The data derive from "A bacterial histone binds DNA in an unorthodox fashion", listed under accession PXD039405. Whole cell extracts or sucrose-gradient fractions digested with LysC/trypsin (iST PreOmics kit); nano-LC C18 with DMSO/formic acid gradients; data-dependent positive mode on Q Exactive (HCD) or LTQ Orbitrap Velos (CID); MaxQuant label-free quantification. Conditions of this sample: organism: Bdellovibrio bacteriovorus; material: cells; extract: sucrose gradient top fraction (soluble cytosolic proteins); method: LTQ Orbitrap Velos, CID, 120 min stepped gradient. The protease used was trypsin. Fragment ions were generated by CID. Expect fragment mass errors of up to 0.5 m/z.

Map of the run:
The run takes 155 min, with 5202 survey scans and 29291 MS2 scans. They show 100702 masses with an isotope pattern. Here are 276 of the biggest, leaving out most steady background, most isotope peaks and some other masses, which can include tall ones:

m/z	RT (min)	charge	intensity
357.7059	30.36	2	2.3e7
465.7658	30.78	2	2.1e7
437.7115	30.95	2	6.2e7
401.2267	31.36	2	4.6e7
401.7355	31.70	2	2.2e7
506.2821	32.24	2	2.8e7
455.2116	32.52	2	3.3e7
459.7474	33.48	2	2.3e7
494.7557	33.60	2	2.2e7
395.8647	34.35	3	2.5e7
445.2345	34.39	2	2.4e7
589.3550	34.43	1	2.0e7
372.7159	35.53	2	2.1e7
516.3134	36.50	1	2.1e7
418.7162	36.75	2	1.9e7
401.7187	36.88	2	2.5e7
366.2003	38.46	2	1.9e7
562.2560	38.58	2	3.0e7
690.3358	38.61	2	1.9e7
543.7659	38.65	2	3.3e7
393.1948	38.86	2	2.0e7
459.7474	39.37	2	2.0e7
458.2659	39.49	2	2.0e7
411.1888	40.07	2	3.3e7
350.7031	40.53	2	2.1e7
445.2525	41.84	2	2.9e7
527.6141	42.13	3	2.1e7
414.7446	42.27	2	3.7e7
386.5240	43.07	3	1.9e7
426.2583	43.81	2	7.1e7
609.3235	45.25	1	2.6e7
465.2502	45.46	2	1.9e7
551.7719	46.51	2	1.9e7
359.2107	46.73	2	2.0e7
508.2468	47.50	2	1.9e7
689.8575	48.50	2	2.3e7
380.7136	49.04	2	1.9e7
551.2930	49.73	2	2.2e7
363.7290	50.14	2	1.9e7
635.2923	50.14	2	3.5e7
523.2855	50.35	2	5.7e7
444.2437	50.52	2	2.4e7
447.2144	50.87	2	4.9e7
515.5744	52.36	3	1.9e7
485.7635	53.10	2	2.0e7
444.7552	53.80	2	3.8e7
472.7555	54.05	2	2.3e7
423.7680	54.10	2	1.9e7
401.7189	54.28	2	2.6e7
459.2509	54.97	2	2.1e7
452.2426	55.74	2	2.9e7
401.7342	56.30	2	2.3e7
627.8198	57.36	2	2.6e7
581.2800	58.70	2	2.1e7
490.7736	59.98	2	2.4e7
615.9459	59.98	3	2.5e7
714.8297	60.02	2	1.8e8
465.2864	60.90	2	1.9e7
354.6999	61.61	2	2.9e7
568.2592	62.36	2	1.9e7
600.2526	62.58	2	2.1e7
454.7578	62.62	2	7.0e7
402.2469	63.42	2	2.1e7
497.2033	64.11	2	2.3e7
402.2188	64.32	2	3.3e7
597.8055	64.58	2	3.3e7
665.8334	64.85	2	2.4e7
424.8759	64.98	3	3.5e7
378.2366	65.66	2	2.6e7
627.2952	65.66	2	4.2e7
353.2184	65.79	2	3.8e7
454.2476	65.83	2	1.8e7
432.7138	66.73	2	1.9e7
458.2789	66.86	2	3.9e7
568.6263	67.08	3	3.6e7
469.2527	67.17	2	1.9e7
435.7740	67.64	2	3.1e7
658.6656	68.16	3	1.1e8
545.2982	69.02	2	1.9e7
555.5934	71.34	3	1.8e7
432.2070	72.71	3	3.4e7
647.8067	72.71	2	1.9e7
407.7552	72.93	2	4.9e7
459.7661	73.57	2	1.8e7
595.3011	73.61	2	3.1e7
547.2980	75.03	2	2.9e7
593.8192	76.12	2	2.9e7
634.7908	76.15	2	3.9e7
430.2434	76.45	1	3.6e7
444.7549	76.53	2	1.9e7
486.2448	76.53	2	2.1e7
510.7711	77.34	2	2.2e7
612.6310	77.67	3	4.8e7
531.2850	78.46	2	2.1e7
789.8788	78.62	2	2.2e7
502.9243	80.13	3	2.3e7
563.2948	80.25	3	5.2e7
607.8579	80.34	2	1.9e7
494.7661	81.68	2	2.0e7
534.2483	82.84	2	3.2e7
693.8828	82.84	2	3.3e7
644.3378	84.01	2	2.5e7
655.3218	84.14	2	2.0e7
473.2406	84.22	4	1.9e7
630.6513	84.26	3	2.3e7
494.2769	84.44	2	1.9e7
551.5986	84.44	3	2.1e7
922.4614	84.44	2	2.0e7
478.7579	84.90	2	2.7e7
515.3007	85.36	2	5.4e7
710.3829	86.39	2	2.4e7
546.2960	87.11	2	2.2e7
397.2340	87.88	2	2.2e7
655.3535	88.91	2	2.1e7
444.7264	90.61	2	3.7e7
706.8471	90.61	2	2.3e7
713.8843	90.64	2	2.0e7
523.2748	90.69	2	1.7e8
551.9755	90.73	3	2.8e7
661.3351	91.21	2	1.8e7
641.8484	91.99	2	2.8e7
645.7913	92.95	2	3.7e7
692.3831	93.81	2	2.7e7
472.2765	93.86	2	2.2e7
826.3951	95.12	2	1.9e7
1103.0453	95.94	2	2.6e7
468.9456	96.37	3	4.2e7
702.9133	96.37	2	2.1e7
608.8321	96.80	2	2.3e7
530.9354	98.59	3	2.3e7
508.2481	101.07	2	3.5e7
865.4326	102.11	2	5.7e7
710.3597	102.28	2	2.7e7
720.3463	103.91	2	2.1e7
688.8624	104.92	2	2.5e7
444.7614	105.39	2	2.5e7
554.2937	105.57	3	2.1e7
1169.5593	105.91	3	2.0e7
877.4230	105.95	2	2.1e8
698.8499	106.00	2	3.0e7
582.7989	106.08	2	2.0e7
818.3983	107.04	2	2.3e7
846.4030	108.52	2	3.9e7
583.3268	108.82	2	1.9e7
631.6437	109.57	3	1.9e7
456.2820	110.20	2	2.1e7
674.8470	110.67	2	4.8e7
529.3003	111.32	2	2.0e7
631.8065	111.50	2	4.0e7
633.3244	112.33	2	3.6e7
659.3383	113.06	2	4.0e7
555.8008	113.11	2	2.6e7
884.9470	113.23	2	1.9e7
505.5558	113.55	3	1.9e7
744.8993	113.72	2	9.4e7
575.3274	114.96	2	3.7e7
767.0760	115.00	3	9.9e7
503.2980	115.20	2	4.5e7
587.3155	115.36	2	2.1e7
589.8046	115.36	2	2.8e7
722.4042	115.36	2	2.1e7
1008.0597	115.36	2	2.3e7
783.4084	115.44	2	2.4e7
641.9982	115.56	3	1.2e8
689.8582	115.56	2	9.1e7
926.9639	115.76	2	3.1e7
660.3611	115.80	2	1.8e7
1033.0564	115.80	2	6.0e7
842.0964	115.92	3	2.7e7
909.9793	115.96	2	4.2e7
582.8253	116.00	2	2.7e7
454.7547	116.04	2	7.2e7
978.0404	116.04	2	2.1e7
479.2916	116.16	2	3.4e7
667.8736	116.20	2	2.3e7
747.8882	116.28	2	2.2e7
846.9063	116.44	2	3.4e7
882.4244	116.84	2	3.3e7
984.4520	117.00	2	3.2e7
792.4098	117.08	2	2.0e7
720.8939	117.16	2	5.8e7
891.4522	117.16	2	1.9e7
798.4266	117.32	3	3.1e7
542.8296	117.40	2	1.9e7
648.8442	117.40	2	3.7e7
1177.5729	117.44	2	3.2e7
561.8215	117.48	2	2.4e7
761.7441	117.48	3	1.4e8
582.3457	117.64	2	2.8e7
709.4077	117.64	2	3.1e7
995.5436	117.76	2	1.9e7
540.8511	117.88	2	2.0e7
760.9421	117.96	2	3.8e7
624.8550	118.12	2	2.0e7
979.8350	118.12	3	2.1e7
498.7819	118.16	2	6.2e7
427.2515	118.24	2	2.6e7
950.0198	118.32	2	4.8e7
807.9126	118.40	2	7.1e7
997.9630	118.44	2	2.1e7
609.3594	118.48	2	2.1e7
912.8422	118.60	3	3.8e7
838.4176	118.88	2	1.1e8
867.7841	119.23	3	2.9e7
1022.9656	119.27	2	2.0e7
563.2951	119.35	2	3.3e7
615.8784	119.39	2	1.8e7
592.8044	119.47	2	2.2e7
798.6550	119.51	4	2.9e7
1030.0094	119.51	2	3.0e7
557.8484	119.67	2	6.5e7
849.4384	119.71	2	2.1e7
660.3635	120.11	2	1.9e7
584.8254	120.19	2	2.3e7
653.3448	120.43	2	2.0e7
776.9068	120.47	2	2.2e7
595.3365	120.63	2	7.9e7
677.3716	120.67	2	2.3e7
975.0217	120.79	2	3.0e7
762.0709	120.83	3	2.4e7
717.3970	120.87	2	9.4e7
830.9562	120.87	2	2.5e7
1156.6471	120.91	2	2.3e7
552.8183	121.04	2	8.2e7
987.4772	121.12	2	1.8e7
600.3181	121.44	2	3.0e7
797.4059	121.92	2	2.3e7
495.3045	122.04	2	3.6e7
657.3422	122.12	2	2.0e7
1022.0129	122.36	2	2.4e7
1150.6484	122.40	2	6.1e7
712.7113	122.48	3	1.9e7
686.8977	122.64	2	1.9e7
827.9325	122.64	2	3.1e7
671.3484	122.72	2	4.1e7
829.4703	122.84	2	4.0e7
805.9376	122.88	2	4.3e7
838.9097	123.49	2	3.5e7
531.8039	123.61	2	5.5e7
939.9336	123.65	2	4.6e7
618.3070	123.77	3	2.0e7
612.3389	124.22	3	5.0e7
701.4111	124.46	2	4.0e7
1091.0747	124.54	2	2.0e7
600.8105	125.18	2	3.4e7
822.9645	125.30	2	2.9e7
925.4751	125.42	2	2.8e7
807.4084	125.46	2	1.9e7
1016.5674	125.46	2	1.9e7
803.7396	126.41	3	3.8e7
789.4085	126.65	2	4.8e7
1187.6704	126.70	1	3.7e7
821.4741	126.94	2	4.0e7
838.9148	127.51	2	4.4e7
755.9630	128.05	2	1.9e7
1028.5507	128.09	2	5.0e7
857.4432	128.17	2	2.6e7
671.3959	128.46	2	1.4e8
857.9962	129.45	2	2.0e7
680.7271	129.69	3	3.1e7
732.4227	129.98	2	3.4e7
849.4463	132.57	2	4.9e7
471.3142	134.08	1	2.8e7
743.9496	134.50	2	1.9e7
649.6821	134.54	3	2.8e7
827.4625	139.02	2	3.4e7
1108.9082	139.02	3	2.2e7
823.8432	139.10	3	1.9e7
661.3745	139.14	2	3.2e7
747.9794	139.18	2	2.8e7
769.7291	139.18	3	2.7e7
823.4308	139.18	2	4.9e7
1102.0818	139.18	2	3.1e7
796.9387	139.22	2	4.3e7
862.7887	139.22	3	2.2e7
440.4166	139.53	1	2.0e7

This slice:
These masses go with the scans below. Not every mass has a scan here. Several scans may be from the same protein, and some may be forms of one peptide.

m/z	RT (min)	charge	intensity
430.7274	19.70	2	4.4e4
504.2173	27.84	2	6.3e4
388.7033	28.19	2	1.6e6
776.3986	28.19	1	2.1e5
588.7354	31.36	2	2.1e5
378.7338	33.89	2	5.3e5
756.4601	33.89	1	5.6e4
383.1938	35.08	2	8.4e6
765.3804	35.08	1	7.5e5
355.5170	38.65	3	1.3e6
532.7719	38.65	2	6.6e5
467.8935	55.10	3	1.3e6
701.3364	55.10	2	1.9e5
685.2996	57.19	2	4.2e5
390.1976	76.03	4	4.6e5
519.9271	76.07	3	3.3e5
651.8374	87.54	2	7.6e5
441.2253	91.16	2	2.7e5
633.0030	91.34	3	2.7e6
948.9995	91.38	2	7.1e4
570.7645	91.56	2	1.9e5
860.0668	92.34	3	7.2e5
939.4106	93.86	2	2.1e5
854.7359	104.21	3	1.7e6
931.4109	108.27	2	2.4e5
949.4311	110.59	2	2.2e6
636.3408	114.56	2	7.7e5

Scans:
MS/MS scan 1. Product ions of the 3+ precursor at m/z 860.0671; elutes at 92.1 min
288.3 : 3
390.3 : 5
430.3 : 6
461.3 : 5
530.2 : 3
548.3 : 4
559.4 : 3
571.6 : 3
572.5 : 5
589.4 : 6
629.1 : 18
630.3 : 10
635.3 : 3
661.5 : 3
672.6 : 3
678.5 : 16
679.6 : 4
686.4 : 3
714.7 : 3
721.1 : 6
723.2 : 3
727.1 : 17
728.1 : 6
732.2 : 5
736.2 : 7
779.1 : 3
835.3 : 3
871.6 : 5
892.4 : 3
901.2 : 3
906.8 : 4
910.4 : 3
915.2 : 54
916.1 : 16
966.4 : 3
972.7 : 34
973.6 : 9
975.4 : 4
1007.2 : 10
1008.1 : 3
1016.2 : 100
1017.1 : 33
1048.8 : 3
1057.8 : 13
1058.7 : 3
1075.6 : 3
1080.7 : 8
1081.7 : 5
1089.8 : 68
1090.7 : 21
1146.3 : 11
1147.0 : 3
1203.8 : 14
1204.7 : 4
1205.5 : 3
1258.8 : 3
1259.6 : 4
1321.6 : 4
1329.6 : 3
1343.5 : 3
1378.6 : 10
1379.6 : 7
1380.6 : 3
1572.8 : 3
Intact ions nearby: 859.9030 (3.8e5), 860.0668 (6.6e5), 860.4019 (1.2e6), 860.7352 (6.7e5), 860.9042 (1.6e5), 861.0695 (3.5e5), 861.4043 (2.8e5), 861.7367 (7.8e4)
Ions assigned: {"430.3": "y4+", "559.4": "y5+ +E", "871.6": "y8+ +QLA", "629.1": "y11++ +NRD", "678.5": "y12++ +V", "915.2": "y16++", "972.7": "y17++ +D", "1016.2": "y18++ +S", "1089.8": "y19++ +M(ox)", "727.1": "y19+++", "1146.3": "y20++ +L", "1203.8": "y21++ +D", "288.3": "b3+ +ATD", "548.3": "b5+ +LM(ox)", "635.3": "b6+ +S", "910.4": "b8+ +DC(cam)", "1080.7": "y19-H2O++", "530.2": "b5-H2O+", "732.2": "b7-H2O+", "892.4": "b8-H2O+", "1007.2": "b9+ or y18-H2O++"}
What it could be:
1) ATDLM(ox)SDC(cam)PSEVNRDQLAEVGVR - 99%

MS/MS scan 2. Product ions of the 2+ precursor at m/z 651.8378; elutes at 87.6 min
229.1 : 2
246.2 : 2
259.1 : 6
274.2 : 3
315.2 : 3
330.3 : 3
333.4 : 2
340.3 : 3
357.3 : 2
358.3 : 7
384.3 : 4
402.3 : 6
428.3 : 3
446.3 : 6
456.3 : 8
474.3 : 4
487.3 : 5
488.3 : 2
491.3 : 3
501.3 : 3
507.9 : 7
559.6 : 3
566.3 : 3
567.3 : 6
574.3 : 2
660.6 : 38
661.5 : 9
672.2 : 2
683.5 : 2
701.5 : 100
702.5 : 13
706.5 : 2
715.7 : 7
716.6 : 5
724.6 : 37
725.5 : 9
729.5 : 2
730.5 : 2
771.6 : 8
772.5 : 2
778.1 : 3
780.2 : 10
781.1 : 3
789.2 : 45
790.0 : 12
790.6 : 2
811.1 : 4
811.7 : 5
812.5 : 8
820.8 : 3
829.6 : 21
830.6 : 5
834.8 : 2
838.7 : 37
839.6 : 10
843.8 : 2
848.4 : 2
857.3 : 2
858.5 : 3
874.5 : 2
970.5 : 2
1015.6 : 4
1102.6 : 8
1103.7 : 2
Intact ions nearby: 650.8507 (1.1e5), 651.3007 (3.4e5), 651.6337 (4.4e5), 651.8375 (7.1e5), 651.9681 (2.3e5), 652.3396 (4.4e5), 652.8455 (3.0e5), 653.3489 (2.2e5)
Ions assigned: {"246.2": "y2+ +VK", "333.4": "y3+ +S", "701.5": "y7+", "829.6": "y8+ +Q", "1015.6": "y9+ +W", "1102.6": "y10+ +S", "474.3": "b4+", "857.3": "b8+", "970.5": "b9+ +L", "315.2": "y3-H2O+", "428.3": "y4-H2O+", "683.5": "y7-H2O+", "812.5": "y8-NH3+", "456.3": "b4-H2O+", "702.5": "y7+ isotope", "830.6": "y8+ isotope", "1103.7": "y10+ isotope"}
What it could be:
1) AESWQPGTLSVK - 99%

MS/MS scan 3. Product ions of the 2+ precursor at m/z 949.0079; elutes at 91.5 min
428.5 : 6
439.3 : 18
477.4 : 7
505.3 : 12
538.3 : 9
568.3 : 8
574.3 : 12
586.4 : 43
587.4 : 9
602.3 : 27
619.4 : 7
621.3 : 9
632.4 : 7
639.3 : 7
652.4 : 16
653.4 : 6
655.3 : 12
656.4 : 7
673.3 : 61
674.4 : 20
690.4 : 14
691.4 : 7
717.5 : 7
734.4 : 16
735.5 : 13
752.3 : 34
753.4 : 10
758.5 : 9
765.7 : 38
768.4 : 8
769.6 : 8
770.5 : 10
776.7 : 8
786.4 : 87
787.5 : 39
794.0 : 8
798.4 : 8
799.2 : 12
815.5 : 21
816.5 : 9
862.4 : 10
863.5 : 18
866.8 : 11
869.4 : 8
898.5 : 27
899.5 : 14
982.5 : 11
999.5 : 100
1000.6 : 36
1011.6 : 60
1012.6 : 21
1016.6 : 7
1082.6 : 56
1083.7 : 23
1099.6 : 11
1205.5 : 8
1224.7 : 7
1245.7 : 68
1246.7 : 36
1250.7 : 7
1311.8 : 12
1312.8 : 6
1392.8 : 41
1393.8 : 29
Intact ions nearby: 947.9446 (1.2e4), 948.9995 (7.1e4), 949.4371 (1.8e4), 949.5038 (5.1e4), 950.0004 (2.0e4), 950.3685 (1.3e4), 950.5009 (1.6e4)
Ions assigned: {"586.4": "y5+", "673.3": "y6+ +S", "898.5": "y8+ +PQ", "1011.6": "y9+ +L", "1082.6": "y10+ +A", "1245.7": "y11+ +Y", "1392.8": "y12+ +F", "765.7": "y13++ +H", "794.0": "y14++ +G", "505.3": "b5+", "652.4": "b6+ +F", "815.5": "b7+ +Y", "999.5": "b9+ +AL", "1224.7": "b11+ +PQ", "1311.8": "b12+ +S", "568.3": "y5-H2O+", "655.3": "y6-H2O+", "798.4": "b7-NH3+", "869.4": "b8-NH3+", "982.5": "b9-NH3+", "477.4": "a5+", "587.4": "y5+ isotope", "653.4": "b6+ isotope", "674.4": "y6+ isotope", "816.5": "b7+ isotope", "899.5": "y8+ isotope", "1000.6": "b9+ isotope", "1012.6": "y9+ isotope", "1083.7": "y10+ isotope", "1246.7": "y11+ isotope", "1312.8": "b12+ isotope", "1393.8": "y12+ isotope"}
What it could be:
1) VNPGHFYALPQSPQTLK - 90%

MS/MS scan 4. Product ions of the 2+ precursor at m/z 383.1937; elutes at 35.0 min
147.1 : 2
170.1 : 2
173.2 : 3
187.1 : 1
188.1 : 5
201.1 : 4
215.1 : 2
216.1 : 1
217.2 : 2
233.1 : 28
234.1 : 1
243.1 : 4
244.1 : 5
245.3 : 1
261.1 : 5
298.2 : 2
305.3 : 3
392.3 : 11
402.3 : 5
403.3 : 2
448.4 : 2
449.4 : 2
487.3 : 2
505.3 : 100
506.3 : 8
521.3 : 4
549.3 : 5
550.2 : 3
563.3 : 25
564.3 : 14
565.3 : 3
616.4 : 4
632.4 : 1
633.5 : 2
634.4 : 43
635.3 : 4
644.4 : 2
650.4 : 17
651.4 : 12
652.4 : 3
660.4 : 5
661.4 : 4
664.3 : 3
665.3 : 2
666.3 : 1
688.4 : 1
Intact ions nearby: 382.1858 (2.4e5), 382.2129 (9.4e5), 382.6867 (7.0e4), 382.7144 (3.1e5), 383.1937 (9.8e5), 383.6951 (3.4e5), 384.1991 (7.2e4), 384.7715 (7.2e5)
Ions assigned: {"147.1": "y1+ +K", "305.3": "y3+ +GT", "392.3": "y4+ +S", "505.3": "y5+ +L", "634.4": "y6+ +E", "261.1": "b2+ +ME", "616.4": "y6-H2O+", "243.1": "b2-H2O+", "233.1": "a2+", "506.3": "y5+ isotope", "635.3": "y6+ isotope"}
What it could be:
1) MELSGTK - 98%

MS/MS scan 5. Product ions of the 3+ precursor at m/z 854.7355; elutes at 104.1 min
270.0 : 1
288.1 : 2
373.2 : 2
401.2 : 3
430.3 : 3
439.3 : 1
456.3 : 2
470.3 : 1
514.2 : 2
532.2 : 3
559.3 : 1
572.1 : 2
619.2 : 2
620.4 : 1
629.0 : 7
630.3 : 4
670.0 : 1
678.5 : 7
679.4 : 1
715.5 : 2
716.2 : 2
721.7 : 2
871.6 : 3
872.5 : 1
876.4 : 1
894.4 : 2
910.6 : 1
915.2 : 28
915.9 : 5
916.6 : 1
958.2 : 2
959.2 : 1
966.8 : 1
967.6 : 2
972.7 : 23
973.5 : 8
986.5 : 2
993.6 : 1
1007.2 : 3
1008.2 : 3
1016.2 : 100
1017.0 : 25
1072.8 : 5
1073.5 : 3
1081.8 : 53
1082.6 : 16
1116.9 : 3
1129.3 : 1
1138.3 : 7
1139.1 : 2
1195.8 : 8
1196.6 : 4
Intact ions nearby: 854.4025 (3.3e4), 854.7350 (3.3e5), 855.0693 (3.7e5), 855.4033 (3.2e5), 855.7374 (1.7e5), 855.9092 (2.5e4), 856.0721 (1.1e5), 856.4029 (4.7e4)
Relative to scan 1, this peptide measures about 15.99 Da lighter. The peaks in common include that scan's y4+, y8+, y11++, y12++, y16++, y17++ and y18++. Moved by the same mass, divided by the ion's charge: scan 1's b5+ to 532.2, b8+ to 894.4, y19++ to 1081.8, y20++ to 1138.3, y21++ to 1195.8.
Ions assigned: {"430.3": "y4+", "630.3": "y6+ +AE", "871.6": "y8+ +QL", "572.1": "y10++ +RD", "629.0": "y11++ +N", "678.5": "y12++ +V", "915.2": "y16++", "972.7": "y17++ +D", "1016.2": "y18++ +S", "1081.8": "y19++ +M", "1138.3": "y20++ +L", "1195.8": "y21++ +D", "401.2": "b4+", "532.2": "b5+ +M", "894.4": "b8+ +SDC(cam)", "514.2": "b5-H2O+", "373.2": "a4+", "872.5": "y8+ isotope"}
What it could be:
1) ATDLMSDC(cam)PSEVNRDQLAEVGVR - 99%

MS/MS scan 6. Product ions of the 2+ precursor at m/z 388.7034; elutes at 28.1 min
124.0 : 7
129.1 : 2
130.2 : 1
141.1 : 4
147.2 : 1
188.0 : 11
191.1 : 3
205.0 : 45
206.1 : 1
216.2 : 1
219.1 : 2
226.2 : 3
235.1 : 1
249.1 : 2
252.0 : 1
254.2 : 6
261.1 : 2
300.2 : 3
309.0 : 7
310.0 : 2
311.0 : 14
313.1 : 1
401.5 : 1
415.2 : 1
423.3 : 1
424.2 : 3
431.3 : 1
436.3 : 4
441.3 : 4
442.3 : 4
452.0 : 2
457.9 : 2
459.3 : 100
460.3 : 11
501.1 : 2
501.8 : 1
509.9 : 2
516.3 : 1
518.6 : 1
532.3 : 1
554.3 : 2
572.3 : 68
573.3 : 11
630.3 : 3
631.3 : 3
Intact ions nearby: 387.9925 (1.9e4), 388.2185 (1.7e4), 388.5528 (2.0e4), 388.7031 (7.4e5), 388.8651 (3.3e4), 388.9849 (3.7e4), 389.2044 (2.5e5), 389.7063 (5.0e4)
Ions assigned: {"261.1": "y2+ +NK", "459.3": "y4+ +PT", "572.3": "y5+ +L", "205.0": "b2+ +GM(ox)", "630.3": "b6+", "441.3": "y4-H2O+", "554.3": "y5-H2O+", "188.0": "b2-NH3+", "300.2": "b3-H2O+", "460.3": "y4+ isotope", "573.3": "y5+ isotope"}
What it could be:
1) GM(ox)LPTNK - 98%

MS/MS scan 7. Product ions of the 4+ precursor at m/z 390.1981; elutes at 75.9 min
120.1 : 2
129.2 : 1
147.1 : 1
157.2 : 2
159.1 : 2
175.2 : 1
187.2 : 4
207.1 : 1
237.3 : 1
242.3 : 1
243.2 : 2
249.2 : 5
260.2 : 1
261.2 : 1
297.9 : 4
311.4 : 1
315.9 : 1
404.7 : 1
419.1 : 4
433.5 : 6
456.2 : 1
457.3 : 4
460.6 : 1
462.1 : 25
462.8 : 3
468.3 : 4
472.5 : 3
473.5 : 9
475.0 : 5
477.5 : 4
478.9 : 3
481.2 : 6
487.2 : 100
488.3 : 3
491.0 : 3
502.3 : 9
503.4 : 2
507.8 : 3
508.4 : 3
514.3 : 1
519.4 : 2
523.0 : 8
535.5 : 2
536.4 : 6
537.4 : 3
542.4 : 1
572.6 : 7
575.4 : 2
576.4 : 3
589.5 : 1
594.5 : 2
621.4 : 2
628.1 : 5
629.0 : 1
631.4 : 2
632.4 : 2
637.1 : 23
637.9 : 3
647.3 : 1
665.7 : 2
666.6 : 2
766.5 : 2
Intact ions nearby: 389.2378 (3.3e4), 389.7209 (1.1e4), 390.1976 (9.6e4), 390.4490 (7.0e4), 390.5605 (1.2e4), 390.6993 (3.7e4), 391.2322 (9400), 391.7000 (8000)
Ions assigned: {"457.3": "y3+ +YFK", "473.5": "y7++", "523.0": "y8++ +V", "572.6": "y9++ +V", "637.1": "y10++ +E", "487.2": "y12+++ +GE", "462.1": "y11-H2O+++", "120.1": "Imm-F"}
What it could be:
1) VGEEVVHDVHYFK - 99%

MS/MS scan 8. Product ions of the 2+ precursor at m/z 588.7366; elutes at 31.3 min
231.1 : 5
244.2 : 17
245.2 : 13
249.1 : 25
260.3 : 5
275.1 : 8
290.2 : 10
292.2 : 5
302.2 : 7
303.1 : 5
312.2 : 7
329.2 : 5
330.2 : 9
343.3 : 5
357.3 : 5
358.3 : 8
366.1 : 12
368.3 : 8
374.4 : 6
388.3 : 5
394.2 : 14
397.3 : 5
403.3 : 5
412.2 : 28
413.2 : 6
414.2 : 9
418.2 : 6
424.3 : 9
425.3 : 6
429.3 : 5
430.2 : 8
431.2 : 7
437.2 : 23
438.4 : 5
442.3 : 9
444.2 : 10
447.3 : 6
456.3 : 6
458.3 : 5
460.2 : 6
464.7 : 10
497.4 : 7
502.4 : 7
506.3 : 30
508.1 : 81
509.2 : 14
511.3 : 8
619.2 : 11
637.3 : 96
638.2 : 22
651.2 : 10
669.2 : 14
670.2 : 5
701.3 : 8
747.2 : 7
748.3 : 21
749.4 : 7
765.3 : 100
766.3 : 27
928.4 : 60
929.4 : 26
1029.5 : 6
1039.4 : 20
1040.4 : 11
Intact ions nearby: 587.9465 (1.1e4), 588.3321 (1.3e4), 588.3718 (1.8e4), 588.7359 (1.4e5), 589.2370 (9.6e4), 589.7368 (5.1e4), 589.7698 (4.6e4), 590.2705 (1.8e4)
Ions assigned: {"290.2": "y2+ +DR", "437.2": "y3+ +M(ox)", "508.1": "y4+ +A", "637.3": "y5+ +E", "765.3": "y6+ +Q", "928.4": "y7+ +Y", "464.7": "y7++", "1029.5": "y8+ +T", "249.1": "b2+ +M(ox)T", "412.2": "b3+ +Y", "669.2": "b5+ +QE", "619.2": "y5-H2O+", "747.2": "y6-H2O+", "748.3": "y6-NH3+", "506.3": "y8-H2O++", "231.1": "b2-H2O+", "394.2": "b3-H2O+", "651.2": "b5-H2O+", "413.2": "b3+ isotope", "438.4": "y3+ isotope", "509.2": "y4+ isotope", "638.2": "y5+ isotope", "670.2": "b5+ isotope", "749.4": "y6-NH3+ isotope", "766.3": "y6+ isotope", "929.4": "y7+ isotope"}
What it could be:
1) M(ox)TYQEAM(ox)DR - 99%

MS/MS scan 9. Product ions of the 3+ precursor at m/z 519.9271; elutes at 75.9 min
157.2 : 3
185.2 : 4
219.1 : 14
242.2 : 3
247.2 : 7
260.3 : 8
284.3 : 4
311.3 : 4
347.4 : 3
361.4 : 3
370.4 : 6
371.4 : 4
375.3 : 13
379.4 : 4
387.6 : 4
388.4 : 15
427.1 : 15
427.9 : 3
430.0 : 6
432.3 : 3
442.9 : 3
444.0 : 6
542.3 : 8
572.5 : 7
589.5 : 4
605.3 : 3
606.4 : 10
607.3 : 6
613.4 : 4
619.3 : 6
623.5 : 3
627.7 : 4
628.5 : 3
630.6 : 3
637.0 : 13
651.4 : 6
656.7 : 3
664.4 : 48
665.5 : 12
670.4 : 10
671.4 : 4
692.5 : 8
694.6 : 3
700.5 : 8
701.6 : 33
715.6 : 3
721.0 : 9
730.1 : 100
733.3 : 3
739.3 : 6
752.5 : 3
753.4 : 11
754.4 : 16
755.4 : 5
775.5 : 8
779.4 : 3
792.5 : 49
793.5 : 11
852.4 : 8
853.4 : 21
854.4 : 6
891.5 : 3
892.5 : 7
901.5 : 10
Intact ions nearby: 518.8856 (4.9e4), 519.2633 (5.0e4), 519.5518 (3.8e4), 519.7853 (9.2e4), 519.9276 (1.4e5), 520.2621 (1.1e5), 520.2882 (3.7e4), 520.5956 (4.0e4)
Ions assigned: {"572.5": "y9++", "637.0": "y10++ +E", "701.6": "y11++ +E", "730.1": "y12++ +G", "157.2": "b2+ +VG", "613.4": "b6+", "692.5": "y11-H2O++", "721.0": "y12-H2O++"}
What it could be:
1) VGEEVVHDVHYFK - 90%

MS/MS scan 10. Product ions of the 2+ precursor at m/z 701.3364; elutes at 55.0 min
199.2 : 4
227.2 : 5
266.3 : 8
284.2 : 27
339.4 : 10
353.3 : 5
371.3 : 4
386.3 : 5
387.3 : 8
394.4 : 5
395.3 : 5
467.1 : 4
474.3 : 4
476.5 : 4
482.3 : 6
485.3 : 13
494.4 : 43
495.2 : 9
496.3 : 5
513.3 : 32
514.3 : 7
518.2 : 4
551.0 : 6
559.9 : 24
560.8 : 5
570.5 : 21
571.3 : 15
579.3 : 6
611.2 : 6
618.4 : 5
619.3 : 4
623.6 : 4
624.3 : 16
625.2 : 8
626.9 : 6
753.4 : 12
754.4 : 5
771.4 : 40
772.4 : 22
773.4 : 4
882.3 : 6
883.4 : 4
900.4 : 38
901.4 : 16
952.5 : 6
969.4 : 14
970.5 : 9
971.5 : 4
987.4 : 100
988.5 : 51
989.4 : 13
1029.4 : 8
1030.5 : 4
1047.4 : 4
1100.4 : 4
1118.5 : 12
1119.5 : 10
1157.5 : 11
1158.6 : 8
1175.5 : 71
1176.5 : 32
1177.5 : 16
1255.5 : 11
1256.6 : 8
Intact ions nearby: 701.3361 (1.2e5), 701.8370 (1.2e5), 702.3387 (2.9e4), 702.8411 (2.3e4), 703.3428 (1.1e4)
Ions assigned: {"513.3": "y4+", "771.4": "y6+ +EE", "386.3": "y6++", "900.4": "y7+ +E", "987.4": "y8+ +S", "494.4": "y8++", "559.9": "y9++ +M", "1175.5": "y10+ +G", "227.2": "b2+ +LL", "1255.5": "b11+", "395.3": "y3-NH3+", "624.3": "y5-H2O+", "753.4": "y6-H2O+", "969.4": "y8-H2O+", "1157.5": "y10-H2O+", "199.2": "a2+", "387.3": "a4+", "474.3": "a5+", "266.3": "b3-H2O+ or y2-H2O+", "284.2": "b3+ or y2+", "485.3": "y8-H2O++ or b5-NH3+", "1118.5": "y9+ or b10+", "514.3": "y4+ isotope", "772.4": "y6+ isotope", "901.4": "y7+ isotope", "970.5": "y8-H2O+ isotope", "988.5": "y8+ isotope", "1158.6": "y10-H2O+ isotope", "1176.5": "y10+ isotope", "1256.6": "b11+ isotope"}
What it could be:
1) LLGMSEEETQHK - 99%

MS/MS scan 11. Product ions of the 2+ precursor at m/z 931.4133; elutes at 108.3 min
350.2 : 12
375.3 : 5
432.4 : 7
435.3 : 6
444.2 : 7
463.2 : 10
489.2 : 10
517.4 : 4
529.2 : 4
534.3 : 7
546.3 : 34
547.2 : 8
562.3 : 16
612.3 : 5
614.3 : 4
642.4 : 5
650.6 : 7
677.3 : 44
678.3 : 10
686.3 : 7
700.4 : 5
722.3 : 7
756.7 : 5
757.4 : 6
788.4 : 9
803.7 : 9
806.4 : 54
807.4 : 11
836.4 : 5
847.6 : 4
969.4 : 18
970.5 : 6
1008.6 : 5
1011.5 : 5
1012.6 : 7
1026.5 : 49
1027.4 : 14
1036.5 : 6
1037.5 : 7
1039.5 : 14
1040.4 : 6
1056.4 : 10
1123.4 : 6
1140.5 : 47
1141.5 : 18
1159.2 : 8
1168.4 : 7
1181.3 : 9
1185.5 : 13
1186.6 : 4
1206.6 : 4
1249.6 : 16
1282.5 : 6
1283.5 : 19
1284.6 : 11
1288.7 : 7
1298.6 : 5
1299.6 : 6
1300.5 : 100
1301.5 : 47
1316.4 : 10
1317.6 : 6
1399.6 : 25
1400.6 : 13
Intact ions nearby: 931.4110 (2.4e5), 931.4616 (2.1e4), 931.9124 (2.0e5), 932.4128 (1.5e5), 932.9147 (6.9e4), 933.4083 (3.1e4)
Ions assigned: {"375.3": "y3+ +SIR", "432.4": "y4+ +G", "489.2": "y5+ +G", "546.3": "y6+ +G", "677.3": "y7+ +M", "806.4": "y8+ +E", "969.4": "y9+ +Y", "1026.5": "y10+ +G", "1140.5": "y11+ +N", "1300.5": "y12+ +C(cam)", "1399.6": "y13+ +V", "700.4": "y13++", "350.2": "b3+ +AYD", "463.2": "b4+ +L", "562.3": "b5+ +V", "722.3": "b6+ +C(cam)", "836.4": "b7+ +N", "1056.4": "b9+ +GY", "1185.5": "b10+ +E", "1316.4": "b11+ +M", "529.2": "y6-NH3+", "788.4": "y8-H2O+", "1008.6": "y10-H2O+", "1123.4": "y11-NH3+", "1282.5": "y12-H2O+", "1283.5": "y12-NH3+", "1039.5": "b9-NH3+", "1168.4": "b10-NH3+", "1298.6": "b11-H2O+", "435.3": "a4+", "534.3": "a5+", "547.2": "y6+ isotope", "678.3": "y7+ isotope", "807.4": "y8+ isotope", "970.5": "y9+ isotope", "1027.4": "y10+ isotope", "1040.4": "b9-NH3+ isotope", "1141.5": "y11+ isotope", "1186.6": "b10+ isotope", "1284.6": "y12-NH3+ isotope", "1301.5": "y12+ isotope", "1317.6": "b11+ isotope", "1400.6": "y13+ isotope"}
What it could be:
1) AYDLVC(cam)NGYEMGGGSIR - 99%

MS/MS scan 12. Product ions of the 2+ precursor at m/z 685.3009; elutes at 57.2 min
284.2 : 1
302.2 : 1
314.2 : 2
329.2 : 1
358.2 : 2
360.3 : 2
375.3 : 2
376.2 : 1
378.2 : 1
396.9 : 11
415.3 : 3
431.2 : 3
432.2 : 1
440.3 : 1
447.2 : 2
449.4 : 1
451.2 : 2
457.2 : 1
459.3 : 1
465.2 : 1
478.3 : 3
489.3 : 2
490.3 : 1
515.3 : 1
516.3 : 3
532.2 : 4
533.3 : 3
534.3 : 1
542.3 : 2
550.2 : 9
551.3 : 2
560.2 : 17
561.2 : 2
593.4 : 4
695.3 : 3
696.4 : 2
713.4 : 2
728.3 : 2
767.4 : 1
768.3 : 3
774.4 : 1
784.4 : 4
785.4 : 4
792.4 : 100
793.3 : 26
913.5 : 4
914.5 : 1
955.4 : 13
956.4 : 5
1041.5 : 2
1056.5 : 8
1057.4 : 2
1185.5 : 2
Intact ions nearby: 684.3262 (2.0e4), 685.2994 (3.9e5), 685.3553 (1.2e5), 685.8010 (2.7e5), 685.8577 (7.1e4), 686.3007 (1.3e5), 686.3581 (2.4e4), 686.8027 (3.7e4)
Ions assigned: {"451.2": "y3+ +M(ox)ER", "695.3": "y5+ +DE", "792.4": "y6+ +P", "396.9": "y6++", "955.4": "y7+ +Y", "478.3": "y7++", "1056.5": "y8+ +T", "593.4": "y9++ +E", "314.2": "b3+ +LAE", "415.3": "b4+ +T", "560.2": "b5-H2O+", "561.2": "b5-H2O+ isotope", "793.3": "y6+ isotope", "956.4": "y7+ isotope", "1057.4": "y8+ isotope"}
What it could be:
1) LAETYPDEM(ox)ER - 99%

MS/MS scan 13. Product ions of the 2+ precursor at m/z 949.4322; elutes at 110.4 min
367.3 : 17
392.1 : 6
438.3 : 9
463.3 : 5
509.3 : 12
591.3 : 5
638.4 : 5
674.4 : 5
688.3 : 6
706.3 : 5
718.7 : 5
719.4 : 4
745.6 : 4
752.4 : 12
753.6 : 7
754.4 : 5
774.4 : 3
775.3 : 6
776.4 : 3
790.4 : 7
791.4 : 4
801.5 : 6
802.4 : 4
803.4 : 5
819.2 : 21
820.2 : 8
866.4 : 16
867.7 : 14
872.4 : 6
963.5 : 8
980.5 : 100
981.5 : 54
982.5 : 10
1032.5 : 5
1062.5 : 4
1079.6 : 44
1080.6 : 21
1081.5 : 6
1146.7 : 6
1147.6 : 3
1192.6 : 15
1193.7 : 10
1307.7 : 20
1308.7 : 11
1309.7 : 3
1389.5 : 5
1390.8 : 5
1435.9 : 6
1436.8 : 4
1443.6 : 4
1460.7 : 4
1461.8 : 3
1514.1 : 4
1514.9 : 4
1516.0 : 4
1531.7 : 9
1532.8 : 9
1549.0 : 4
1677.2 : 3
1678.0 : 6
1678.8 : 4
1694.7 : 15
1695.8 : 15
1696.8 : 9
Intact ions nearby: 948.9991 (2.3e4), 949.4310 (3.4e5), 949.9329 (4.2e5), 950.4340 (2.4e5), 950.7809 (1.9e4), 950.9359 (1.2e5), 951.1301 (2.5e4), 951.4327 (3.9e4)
Ions assigned: {"367.3": "y3+ +YGK", "438.3": "y4+ +A", "509.3": "y5+ +A", "638.4": "y6+ +E", "752.4": "y7+ +N", "866.4": "y8+ +N", "980.5": "y9+ +N", "1079.6": "y10+ +V", "1192.6": "y11+ +L", "1307.7": "y12+ +D", "1435.9": "y13+ +Q", "392.1": "b3+ +DEF", "463.3": "b4+ +A", "591.3": "b5+ +Q", "706.3": "b6+ +D", "1032.5": "b9+ +LVN", "1146.7": "b10+ +N", "1389.5": "b12+ +NE", "1460.7": "b13+ +A", "1531.7": "b14+ +A", "1694.7": "b15+ +Y", "963.5": "y9-NH3+", "1062.5": "y10-NH3+", "688.3": "b6-H2O+", "801.5": "b7-H2O+", "1443.6": "b13-NH3+", "819.2": "b7+ or y15-NH3++", "753.6": "y7+ isotope", "981.5": "y9+ isotope", "1080.6": "y10+ isotope", "1147.6": "b10+ isotope", "1193.7": "y11+ isotope", "1308.7": "y12+ isotope", "1436.8": "y13+ isotope", "1461.8": "b13+ isotope", "1532.8": "b14+ isotope", "1695.8": "b15+ isotope"}
What it could be:
1) DEFAQDLVNNNEAAYGK - 99%

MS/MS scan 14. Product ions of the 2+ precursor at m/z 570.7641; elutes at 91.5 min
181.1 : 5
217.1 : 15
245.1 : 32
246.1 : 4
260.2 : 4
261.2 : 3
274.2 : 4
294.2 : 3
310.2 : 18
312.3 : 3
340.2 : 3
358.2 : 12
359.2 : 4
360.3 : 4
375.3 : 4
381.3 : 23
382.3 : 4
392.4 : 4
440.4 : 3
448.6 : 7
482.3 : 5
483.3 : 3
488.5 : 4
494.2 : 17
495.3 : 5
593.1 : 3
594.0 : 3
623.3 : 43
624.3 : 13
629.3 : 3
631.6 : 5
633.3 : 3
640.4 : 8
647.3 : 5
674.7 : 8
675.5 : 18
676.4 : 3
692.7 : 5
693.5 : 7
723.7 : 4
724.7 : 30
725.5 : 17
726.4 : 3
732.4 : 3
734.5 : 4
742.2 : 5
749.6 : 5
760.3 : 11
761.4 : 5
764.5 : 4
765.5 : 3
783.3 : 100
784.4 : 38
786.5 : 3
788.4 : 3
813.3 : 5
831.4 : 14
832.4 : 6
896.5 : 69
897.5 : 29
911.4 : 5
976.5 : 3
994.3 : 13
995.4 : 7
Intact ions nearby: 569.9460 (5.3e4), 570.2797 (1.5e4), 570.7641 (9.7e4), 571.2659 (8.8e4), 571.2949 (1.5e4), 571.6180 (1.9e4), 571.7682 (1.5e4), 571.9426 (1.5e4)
Ions assigned: {"310.2": "y2+ +YK", "381.3": "y3+ +A", "494.2": "y4+ +L", "623.3": "y5+ +E", "312.3": "y5++", "783.3": "y6+ +C(cam)", "896.5": "y7+ +L", "245.1": "b2+ +DE", "358.2": "b3+ +L", "647.3": "b5+ +C(cam)E", "760.3": "b6+ +L", "831.4": "b7+ +A", "994.3": "b8+ +Y", "340.2": "b3-H2O+", "629.3": "b5-H2O+", "742.2": "b6-H2O+", "813.3": "b7-H2O+", "976.5": "b8-H2O+", "217.1": "a2+", "359.2": "b3+ isotope", "382.3": "y3+ isotope", "495.3": "y4+ isotope", "624.3": "y5+ isotope", "761.4": "b6+ isotope", "784.4": "y6+ isotope", "832.4": "b7+ isotope", "897.5": "y7+ isotope", "995.4": "b8+ isotope"}
What it could be:
1) DELC(cam)ELAYK - 99%

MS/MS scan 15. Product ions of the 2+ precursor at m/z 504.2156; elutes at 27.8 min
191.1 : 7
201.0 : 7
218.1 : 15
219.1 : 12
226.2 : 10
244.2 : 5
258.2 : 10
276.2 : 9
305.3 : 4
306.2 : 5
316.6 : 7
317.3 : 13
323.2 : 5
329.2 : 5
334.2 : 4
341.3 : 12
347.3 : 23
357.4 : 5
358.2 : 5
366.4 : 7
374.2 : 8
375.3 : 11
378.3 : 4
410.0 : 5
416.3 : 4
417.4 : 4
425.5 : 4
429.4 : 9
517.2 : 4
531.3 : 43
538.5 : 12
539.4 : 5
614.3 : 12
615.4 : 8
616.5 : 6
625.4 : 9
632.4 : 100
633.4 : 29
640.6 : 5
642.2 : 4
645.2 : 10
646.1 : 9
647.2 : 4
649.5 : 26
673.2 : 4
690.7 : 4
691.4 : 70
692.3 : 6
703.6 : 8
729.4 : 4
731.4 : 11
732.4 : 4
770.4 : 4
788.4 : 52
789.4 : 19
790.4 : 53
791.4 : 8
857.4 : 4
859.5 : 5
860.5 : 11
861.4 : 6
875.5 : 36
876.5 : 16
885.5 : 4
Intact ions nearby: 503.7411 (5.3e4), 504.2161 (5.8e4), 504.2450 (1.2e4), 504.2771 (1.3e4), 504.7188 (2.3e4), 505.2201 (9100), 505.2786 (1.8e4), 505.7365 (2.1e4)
Ions assigned: no assignments
What it could be: none found

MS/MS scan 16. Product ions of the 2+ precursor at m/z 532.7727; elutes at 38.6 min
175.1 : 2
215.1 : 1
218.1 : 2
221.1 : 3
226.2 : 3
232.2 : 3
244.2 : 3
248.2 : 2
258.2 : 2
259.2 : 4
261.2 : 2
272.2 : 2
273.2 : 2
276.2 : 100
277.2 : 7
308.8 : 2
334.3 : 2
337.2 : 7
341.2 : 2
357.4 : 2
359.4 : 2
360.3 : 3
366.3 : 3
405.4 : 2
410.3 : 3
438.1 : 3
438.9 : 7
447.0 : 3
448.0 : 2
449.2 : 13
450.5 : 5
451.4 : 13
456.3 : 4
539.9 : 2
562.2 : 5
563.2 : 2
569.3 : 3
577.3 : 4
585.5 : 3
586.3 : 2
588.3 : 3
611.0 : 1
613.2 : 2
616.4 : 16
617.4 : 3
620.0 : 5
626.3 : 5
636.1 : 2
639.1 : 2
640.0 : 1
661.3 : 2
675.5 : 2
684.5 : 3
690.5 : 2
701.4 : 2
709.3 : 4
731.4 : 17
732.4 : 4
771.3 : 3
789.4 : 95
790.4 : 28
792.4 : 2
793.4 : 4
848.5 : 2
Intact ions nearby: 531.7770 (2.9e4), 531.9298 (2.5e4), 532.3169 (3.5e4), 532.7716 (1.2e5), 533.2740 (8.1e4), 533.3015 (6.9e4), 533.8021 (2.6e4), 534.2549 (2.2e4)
Ions assigned: {"175.1": "y1+ +R", "276.2": "y2+ +T", "616.4": "y5+ +KPD", "731.4": "y6+ +D", "451.4": "y8++ +GI", "221.1": "b2+ +YG", "449.2": "b4+ +ID", "577.3": "b5+ +K", "789.4": "b7+ +PD", "258.2": "y2-H2O+", "259.2": "y2-NH3+", "771.3": "b7-H2O+", "617.4": "y5+ isotope", "732.4": "y6+ isotope", "790.4": "b7+ isotope"}
What it could be:
1) YGIDKPDTR - 99%

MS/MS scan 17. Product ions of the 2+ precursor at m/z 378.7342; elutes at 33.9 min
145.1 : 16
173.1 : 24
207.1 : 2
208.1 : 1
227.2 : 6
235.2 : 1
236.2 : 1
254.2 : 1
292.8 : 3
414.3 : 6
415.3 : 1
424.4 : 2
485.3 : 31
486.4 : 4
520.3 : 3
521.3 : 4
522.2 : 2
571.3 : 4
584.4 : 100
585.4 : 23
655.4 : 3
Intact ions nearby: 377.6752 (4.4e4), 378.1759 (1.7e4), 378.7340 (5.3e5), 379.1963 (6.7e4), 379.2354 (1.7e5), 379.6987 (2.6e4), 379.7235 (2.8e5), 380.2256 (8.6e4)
Ions assigned: {"414.3": "y4+", "485.3": "y5+ +A", "584.4": "y6+ +V", "292.8": "y6++", "655.4": "y7+ +A", "173.1": "b2+ +TA", "254.2": "b3-H2O+", "145.1": "a2+", "415.3": "y4+ isotope", "486.4": "y5+ isotope", "585.4": "y6+ isotope"}
What it could be:
1) TAVAPAVK - 99%

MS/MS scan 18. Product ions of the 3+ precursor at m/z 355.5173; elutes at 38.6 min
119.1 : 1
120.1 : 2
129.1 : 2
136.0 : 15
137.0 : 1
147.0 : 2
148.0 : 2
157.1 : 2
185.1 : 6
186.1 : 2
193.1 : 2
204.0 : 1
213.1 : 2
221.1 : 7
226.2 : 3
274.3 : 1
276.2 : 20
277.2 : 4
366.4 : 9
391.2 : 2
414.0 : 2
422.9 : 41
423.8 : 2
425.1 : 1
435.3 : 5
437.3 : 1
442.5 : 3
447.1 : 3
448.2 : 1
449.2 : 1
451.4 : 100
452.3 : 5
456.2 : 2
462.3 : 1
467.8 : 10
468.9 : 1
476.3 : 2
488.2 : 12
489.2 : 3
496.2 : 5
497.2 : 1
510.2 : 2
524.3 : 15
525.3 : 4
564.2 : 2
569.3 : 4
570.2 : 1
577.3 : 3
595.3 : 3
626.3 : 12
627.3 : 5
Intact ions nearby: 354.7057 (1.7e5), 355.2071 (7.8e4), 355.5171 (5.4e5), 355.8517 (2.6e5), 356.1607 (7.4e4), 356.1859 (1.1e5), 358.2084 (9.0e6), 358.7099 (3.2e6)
The same neutral mass as scan 16, at another charge and at about the same time. The peaks in common include scan 16's b2+, b5+, y2+ and y8++.
Ions assigned: {"276.2": "y2+ +TR", "488.2": "y4+ +PD", "366.4": "y6++ +DK", "422.9": "y7++ +I", "451.4": "y8++ +G", "221.1": "b2+ +YG", "577.3": "b5+ +IDK", "136.0": "Imm-Y", "489.2": "y4+ isotope"}
What it could be:
1) YGIDKPDTR - 99%

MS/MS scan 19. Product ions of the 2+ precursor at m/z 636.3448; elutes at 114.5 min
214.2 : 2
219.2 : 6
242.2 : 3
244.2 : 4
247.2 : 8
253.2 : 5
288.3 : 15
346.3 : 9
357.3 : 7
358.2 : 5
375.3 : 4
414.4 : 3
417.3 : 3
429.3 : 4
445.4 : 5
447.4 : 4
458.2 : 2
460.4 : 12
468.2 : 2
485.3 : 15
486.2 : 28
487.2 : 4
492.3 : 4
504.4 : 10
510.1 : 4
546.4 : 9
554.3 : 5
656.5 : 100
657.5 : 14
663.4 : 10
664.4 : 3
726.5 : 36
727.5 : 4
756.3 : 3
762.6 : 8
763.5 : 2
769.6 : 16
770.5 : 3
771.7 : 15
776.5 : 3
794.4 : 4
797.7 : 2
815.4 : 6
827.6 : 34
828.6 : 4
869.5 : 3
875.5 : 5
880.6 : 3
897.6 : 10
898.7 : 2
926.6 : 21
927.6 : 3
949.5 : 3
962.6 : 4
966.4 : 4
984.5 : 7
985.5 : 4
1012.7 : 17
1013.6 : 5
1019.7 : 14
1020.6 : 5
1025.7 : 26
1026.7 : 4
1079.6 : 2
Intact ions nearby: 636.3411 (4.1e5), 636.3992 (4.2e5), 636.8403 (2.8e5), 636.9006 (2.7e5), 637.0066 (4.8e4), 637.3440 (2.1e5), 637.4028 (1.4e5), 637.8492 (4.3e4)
Ions assigned: {"288.3": "y2+ +LR", "663.4": "y5+ +FID", "762.6": "y6+ +V", "875.5": "y7+ +L", "962.6": "y8+ +S", "1019.7": "y9+ +G", "253.2": "b2+ +DH", "869.5": "b8+", "984.5": "b9+ +D", "492.3": "b5-H2O+", "1079.6": "b10-H2O+", "664.4": "y5+ isotope", "763.5": "y6+ isotope", "985.5": "b9+ isotope", "1020.6": "y9+ isotope"}
What it could be:
1) DHGSLVFIDLR - 90%

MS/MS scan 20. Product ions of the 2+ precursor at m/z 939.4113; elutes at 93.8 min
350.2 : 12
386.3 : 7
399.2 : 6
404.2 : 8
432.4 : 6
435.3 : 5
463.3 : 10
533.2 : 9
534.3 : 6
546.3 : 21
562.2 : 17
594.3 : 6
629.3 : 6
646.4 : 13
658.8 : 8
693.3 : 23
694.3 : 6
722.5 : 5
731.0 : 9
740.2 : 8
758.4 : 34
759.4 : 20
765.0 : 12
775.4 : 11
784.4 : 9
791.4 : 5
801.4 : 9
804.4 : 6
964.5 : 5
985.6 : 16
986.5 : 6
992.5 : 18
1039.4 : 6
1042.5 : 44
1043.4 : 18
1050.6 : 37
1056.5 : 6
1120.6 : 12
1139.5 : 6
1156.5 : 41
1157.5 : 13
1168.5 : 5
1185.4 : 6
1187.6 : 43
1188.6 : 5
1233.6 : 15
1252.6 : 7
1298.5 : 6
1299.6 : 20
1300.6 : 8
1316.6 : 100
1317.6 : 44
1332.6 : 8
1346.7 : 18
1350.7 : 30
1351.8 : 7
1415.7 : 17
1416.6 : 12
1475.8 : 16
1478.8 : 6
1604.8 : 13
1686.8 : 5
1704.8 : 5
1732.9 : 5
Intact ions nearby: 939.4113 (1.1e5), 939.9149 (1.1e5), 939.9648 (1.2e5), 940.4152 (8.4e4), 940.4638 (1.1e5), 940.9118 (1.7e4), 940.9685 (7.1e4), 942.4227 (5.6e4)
Compared with scan 11, the neutral mass is about 16.00 Da heavier. Recurring here: scan 11's b3+, b4+, b5+, b6+, b9+, y4+ and y6+. Shifted by that mass: scan 11's b11+ to 1332.6, y7+ to 693.3, y9+ to 985.6, y10+ to 1042.5, y11+ to 1156.5.
Ions assigned: {"432.4": "y4+", "546.3": "y6+ +GG", "693.3": "y7+ +M(ox)", "985.6": "y9+ +YE", "1042.5": "y10+ +G", "1156.5": "y11+ +N", "1316.6": "y12+ +C(cam)", "658.8": "y12++", "1415.7": "y13+ +V", "765.0": "y14++ +L", "350.2": "b3+ +AYD", "463.3": "b4+ +L", "562.2": "b5+ +V", "722.5": "b6+ +C(cam)", "1056.5": "b9+ +NGY", "1332.6": "b11+ +EM(ox)", "804.4": "y8-H2O+", "1139.5": "y11-NH3+", "1298.5": "y12-H2O+", "1299.6": "y12-NH3+", "1039.4": "b9-NH3+", "1168.5": "b10-NH3+", "1686.8": "b16-NH3+", "435.3": "a4+", "986.5": "y9+ isotope", "1043.4": "y10+ isotope", "1157.5": "y11+ isotope", "1300.6": "y12-NH3+ isotope", "1317.6": "y12+ isotope", "1416.6": "y13+ isotope"}
What it could be:
1) AYDLVC(cam)NGYEM(ox)GGGSIR - 99%

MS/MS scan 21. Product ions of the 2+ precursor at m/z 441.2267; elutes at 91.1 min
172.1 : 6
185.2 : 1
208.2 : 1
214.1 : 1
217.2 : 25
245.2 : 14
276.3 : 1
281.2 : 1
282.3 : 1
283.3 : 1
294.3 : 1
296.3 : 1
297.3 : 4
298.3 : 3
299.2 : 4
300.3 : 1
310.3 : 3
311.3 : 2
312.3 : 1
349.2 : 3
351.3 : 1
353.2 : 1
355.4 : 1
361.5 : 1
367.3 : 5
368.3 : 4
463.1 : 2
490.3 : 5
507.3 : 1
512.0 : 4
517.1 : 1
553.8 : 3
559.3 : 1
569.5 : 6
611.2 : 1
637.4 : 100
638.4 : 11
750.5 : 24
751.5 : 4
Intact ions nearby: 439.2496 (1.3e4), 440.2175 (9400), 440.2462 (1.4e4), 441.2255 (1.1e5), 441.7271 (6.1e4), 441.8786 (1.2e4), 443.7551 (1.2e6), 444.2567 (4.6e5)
Ions assigned: {"490.3": "y4+", "637.4": "y5+ +F", "750.5": "y6+ +L", "245.2": "b2+ +ML", "310.3": "y5-H2O++", "217.2": "a2+", "638.4": "y5+ isotope", "751.5": "y6+ isotope"}
What it could be:
1) MLFDVEK - 98%

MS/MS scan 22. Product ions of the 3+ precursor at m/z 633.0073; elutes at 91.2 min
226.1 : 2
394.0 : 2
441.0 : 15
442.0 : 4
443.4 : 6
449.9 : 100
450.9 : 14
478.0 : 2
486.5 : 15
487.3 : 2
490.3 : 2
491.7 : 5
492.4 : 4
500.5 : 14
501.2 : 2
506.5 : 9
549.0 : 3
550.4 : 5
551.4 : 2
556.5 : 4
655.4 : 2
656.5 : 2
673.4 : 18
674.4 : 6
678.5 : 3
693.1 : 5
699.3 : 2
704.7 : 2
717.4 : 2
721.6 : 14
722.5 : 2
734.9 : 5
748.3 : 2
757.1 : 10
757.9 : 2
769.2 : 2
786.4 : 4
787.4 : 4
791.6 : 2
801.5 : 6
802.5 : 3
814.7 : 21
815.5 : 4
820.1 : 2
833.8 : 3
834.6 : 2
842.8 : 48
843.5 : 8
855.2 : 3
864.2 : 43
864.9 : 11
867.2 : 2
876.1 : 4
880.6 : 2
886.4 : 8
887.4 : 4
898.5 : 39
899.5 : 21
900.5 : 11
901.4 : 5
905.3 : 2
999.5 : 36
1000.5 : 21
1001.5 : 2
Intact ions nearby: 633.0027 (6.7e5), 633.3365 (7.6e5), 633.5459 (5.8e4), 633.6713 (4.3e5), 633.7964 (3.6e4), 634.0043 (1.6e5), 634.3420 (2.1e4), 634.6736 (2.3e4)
The same neutral mass as scan 3, in a different charge state and at about the same time. Shared peaks include scan 3's b9+, y6+ and y8+.
Ions assigned: {"673.4": "y6+", "801.5": "y7+ +Q", "898.5": "y8+ +P", "449.9": "y8++", "506.5": "y9++ +L", "842.8": "y15++", "886.4": "b8+", "999.5": "b9+ +L", "500.5": "b9++", "549.0": "b10++ +P", "876.1": "b16++", "655.4": "y6-H2O+", "441.0": "y8-H2O++", "787.4": "a7+", "674.4": "y6+ isotope", "802.5": "y7+ isotope", "887.4": "b8+ isotope", "1000.5": "b9+ isotope"}
What it could be:
1) VNPGHFYALPQSPQTLK - 90%

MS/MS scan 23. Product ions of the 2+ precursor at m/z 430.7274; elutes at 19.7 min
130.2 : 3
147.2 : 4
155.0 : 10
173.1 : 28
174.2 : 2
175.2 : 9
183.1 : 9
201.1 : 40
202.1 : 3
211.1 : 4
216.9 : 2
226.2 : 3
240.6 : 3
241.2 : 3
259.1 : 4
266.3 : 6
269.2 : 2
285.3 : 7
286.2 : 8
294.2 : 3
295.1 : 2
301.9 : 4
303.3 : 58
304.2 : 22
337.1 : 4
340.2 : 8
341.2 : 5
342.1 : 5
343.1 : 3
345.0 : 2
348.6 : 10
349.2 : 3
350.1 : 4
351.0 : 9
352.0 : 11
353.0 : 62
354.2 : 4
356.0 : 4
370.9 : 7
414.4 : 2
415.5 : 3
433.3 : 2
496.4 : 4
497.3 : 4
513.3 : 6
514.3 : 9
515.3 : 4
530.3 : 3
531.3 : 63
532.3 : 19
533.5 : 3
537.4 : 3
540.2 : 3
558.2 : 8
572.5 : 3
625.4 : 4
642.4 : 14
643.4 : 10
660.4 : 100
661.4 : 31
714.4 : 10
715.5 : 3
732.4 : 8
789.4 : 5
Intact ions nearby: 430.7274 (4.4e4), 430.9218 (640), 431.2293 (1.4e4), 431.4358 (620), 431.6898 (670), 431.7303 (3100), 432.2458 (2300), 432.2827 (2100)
Ions assigned: {"147.2": "y1+ +K", "303.3": "y2+ +R", "531.3": "y4+ +VE", "660.4": "y5+ +E", "789.4": "y6+ +E", "201.1": "b2+ +AE", "558.2": "b5+ +EVE", "714.4": "b6+ +R", "130.2": "y1-NH3+", "285.3": "y2-H2O+", "286.2": "y2-NH3+", "513.3": "y4-H2O+", "514.3": "y4-NH3+", "642.4": "y5-H2O+", "183.1": "b2-H2O+", "540.2": "b5-H2O+", "173.1": "a2+", "515.3": "y4-NH3+ isotope", "532.3": "y4+ isotope", "661.4": "y5+ isotope", "715.5": "b6+ isotope"}
What it could be:
1) AEEVERK - 80%

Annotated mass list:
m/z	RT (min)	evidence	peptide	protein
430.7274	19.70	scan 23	AEEVERK (uncertain)	rplM, if the peptide is right
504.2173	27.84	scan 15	unlabelled	-
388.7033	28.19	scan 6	GM(ox)LPTNK	rplM
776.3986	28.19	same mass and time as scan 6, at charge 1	GM(ox)LPTNK	rplM
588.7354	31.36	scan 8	M(ox)TYQEAM(ox)DR	aspS
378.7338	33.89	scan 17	TAVAPAVK	DUF3108 domain-containing protein (Q6MMX2)
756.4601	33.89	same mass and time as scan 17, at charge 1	TAVAPAVK	DUF3108 domain-containing protein (Q6MMX2)
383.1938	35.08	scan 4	MELSGTK	rplM
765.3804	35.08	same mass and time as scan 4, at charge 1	MELSGTK	rplM
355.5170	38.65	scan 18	YGIDKPDTR	aspS
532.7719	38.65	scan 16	YGIDKPDTR	aspS
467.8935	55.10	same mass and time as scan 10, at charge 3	LLGMSEEETQHK	aspS
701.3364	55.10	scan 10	LLGMSEEETQHK	aspS
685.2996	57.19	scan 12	LAETYPDEM(ox)ER	N-acetyltransferase domain-containing protein (Q6MR88)
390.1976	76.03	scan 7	VGEEVVHDVHYFK	DUF3108 domain-containing protein (Q6MMX2)
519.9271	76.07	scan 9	VGEEVVHDVHYFK	DUF3108 domain-containing protein (Q6MMX2)
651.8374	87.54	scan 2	AESWQPGTLSVK	N-acetyltransferase domain-containing protein (Q6MR88)
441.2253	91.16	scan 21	MLFDVEK	DUF3108 domain-containing protein (Q6MMX2)
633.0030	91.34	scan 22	VNPGHFYALPQSPQTLK	aspS
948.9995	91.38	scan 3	VNPGHFYALPQSPQTLK	aspS
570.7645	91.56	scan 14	DELC(cam)ELAYK	N-acetyltransferase domain-containing protein (Q6MR88)
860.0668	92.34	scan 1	ATDLM(ox)SDC(cam)PSEVNRDQLAEVGVR	aspS
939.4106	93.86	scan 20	AYDLVC(cam)NGYEM(ox)GGGSIR	aspS
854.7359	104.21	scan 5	ATDLMSDC(cam)PSEVNRDQLAEVGVR	aspS
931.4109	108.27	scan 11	AYDLVC(cam)NGYEMGGGSIR	aspS
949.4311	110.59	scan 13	DEFAQDLVNNNEAAYGK	aspS
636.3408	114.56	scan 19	DHGSLVFIDLR	aspS

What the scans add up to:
- Scans 1, 3, 5, 8, 10, 11, 13, 16, 18, 19, 20 and 22: 8 peptides of Aspartate--tRNA(Asp/Asn) ligase (aspS, Q6MI59). These scans cover residues 74-84, 227-243, 315-332, 497-513, 518-534, 547-558 and 605-627 of its 642 residues.
- Scans 2, 12 and 14: 3 peptides of N-acetyltransferase domain-containing protein (Bd0206, Q6MR88). These scans cover residues 24-34, 101-109 and 136-147 of its 151 residues.
- Scans 4 and 6: 2 peptides of Large ribosomal subunit protein uL13 (rplM, Q6MQH5). These scans cover residues 62-68 and 107-113 of its 146 residues. Scan 23 may belong here too.
- Scans 7, 9, 17 and 21: 3 peptides of DUF3108 domain-containing protein (Bd1501, Q6MMX2). These scans cover residues 100-107, 151-163 and 236-242 of its 378 residues.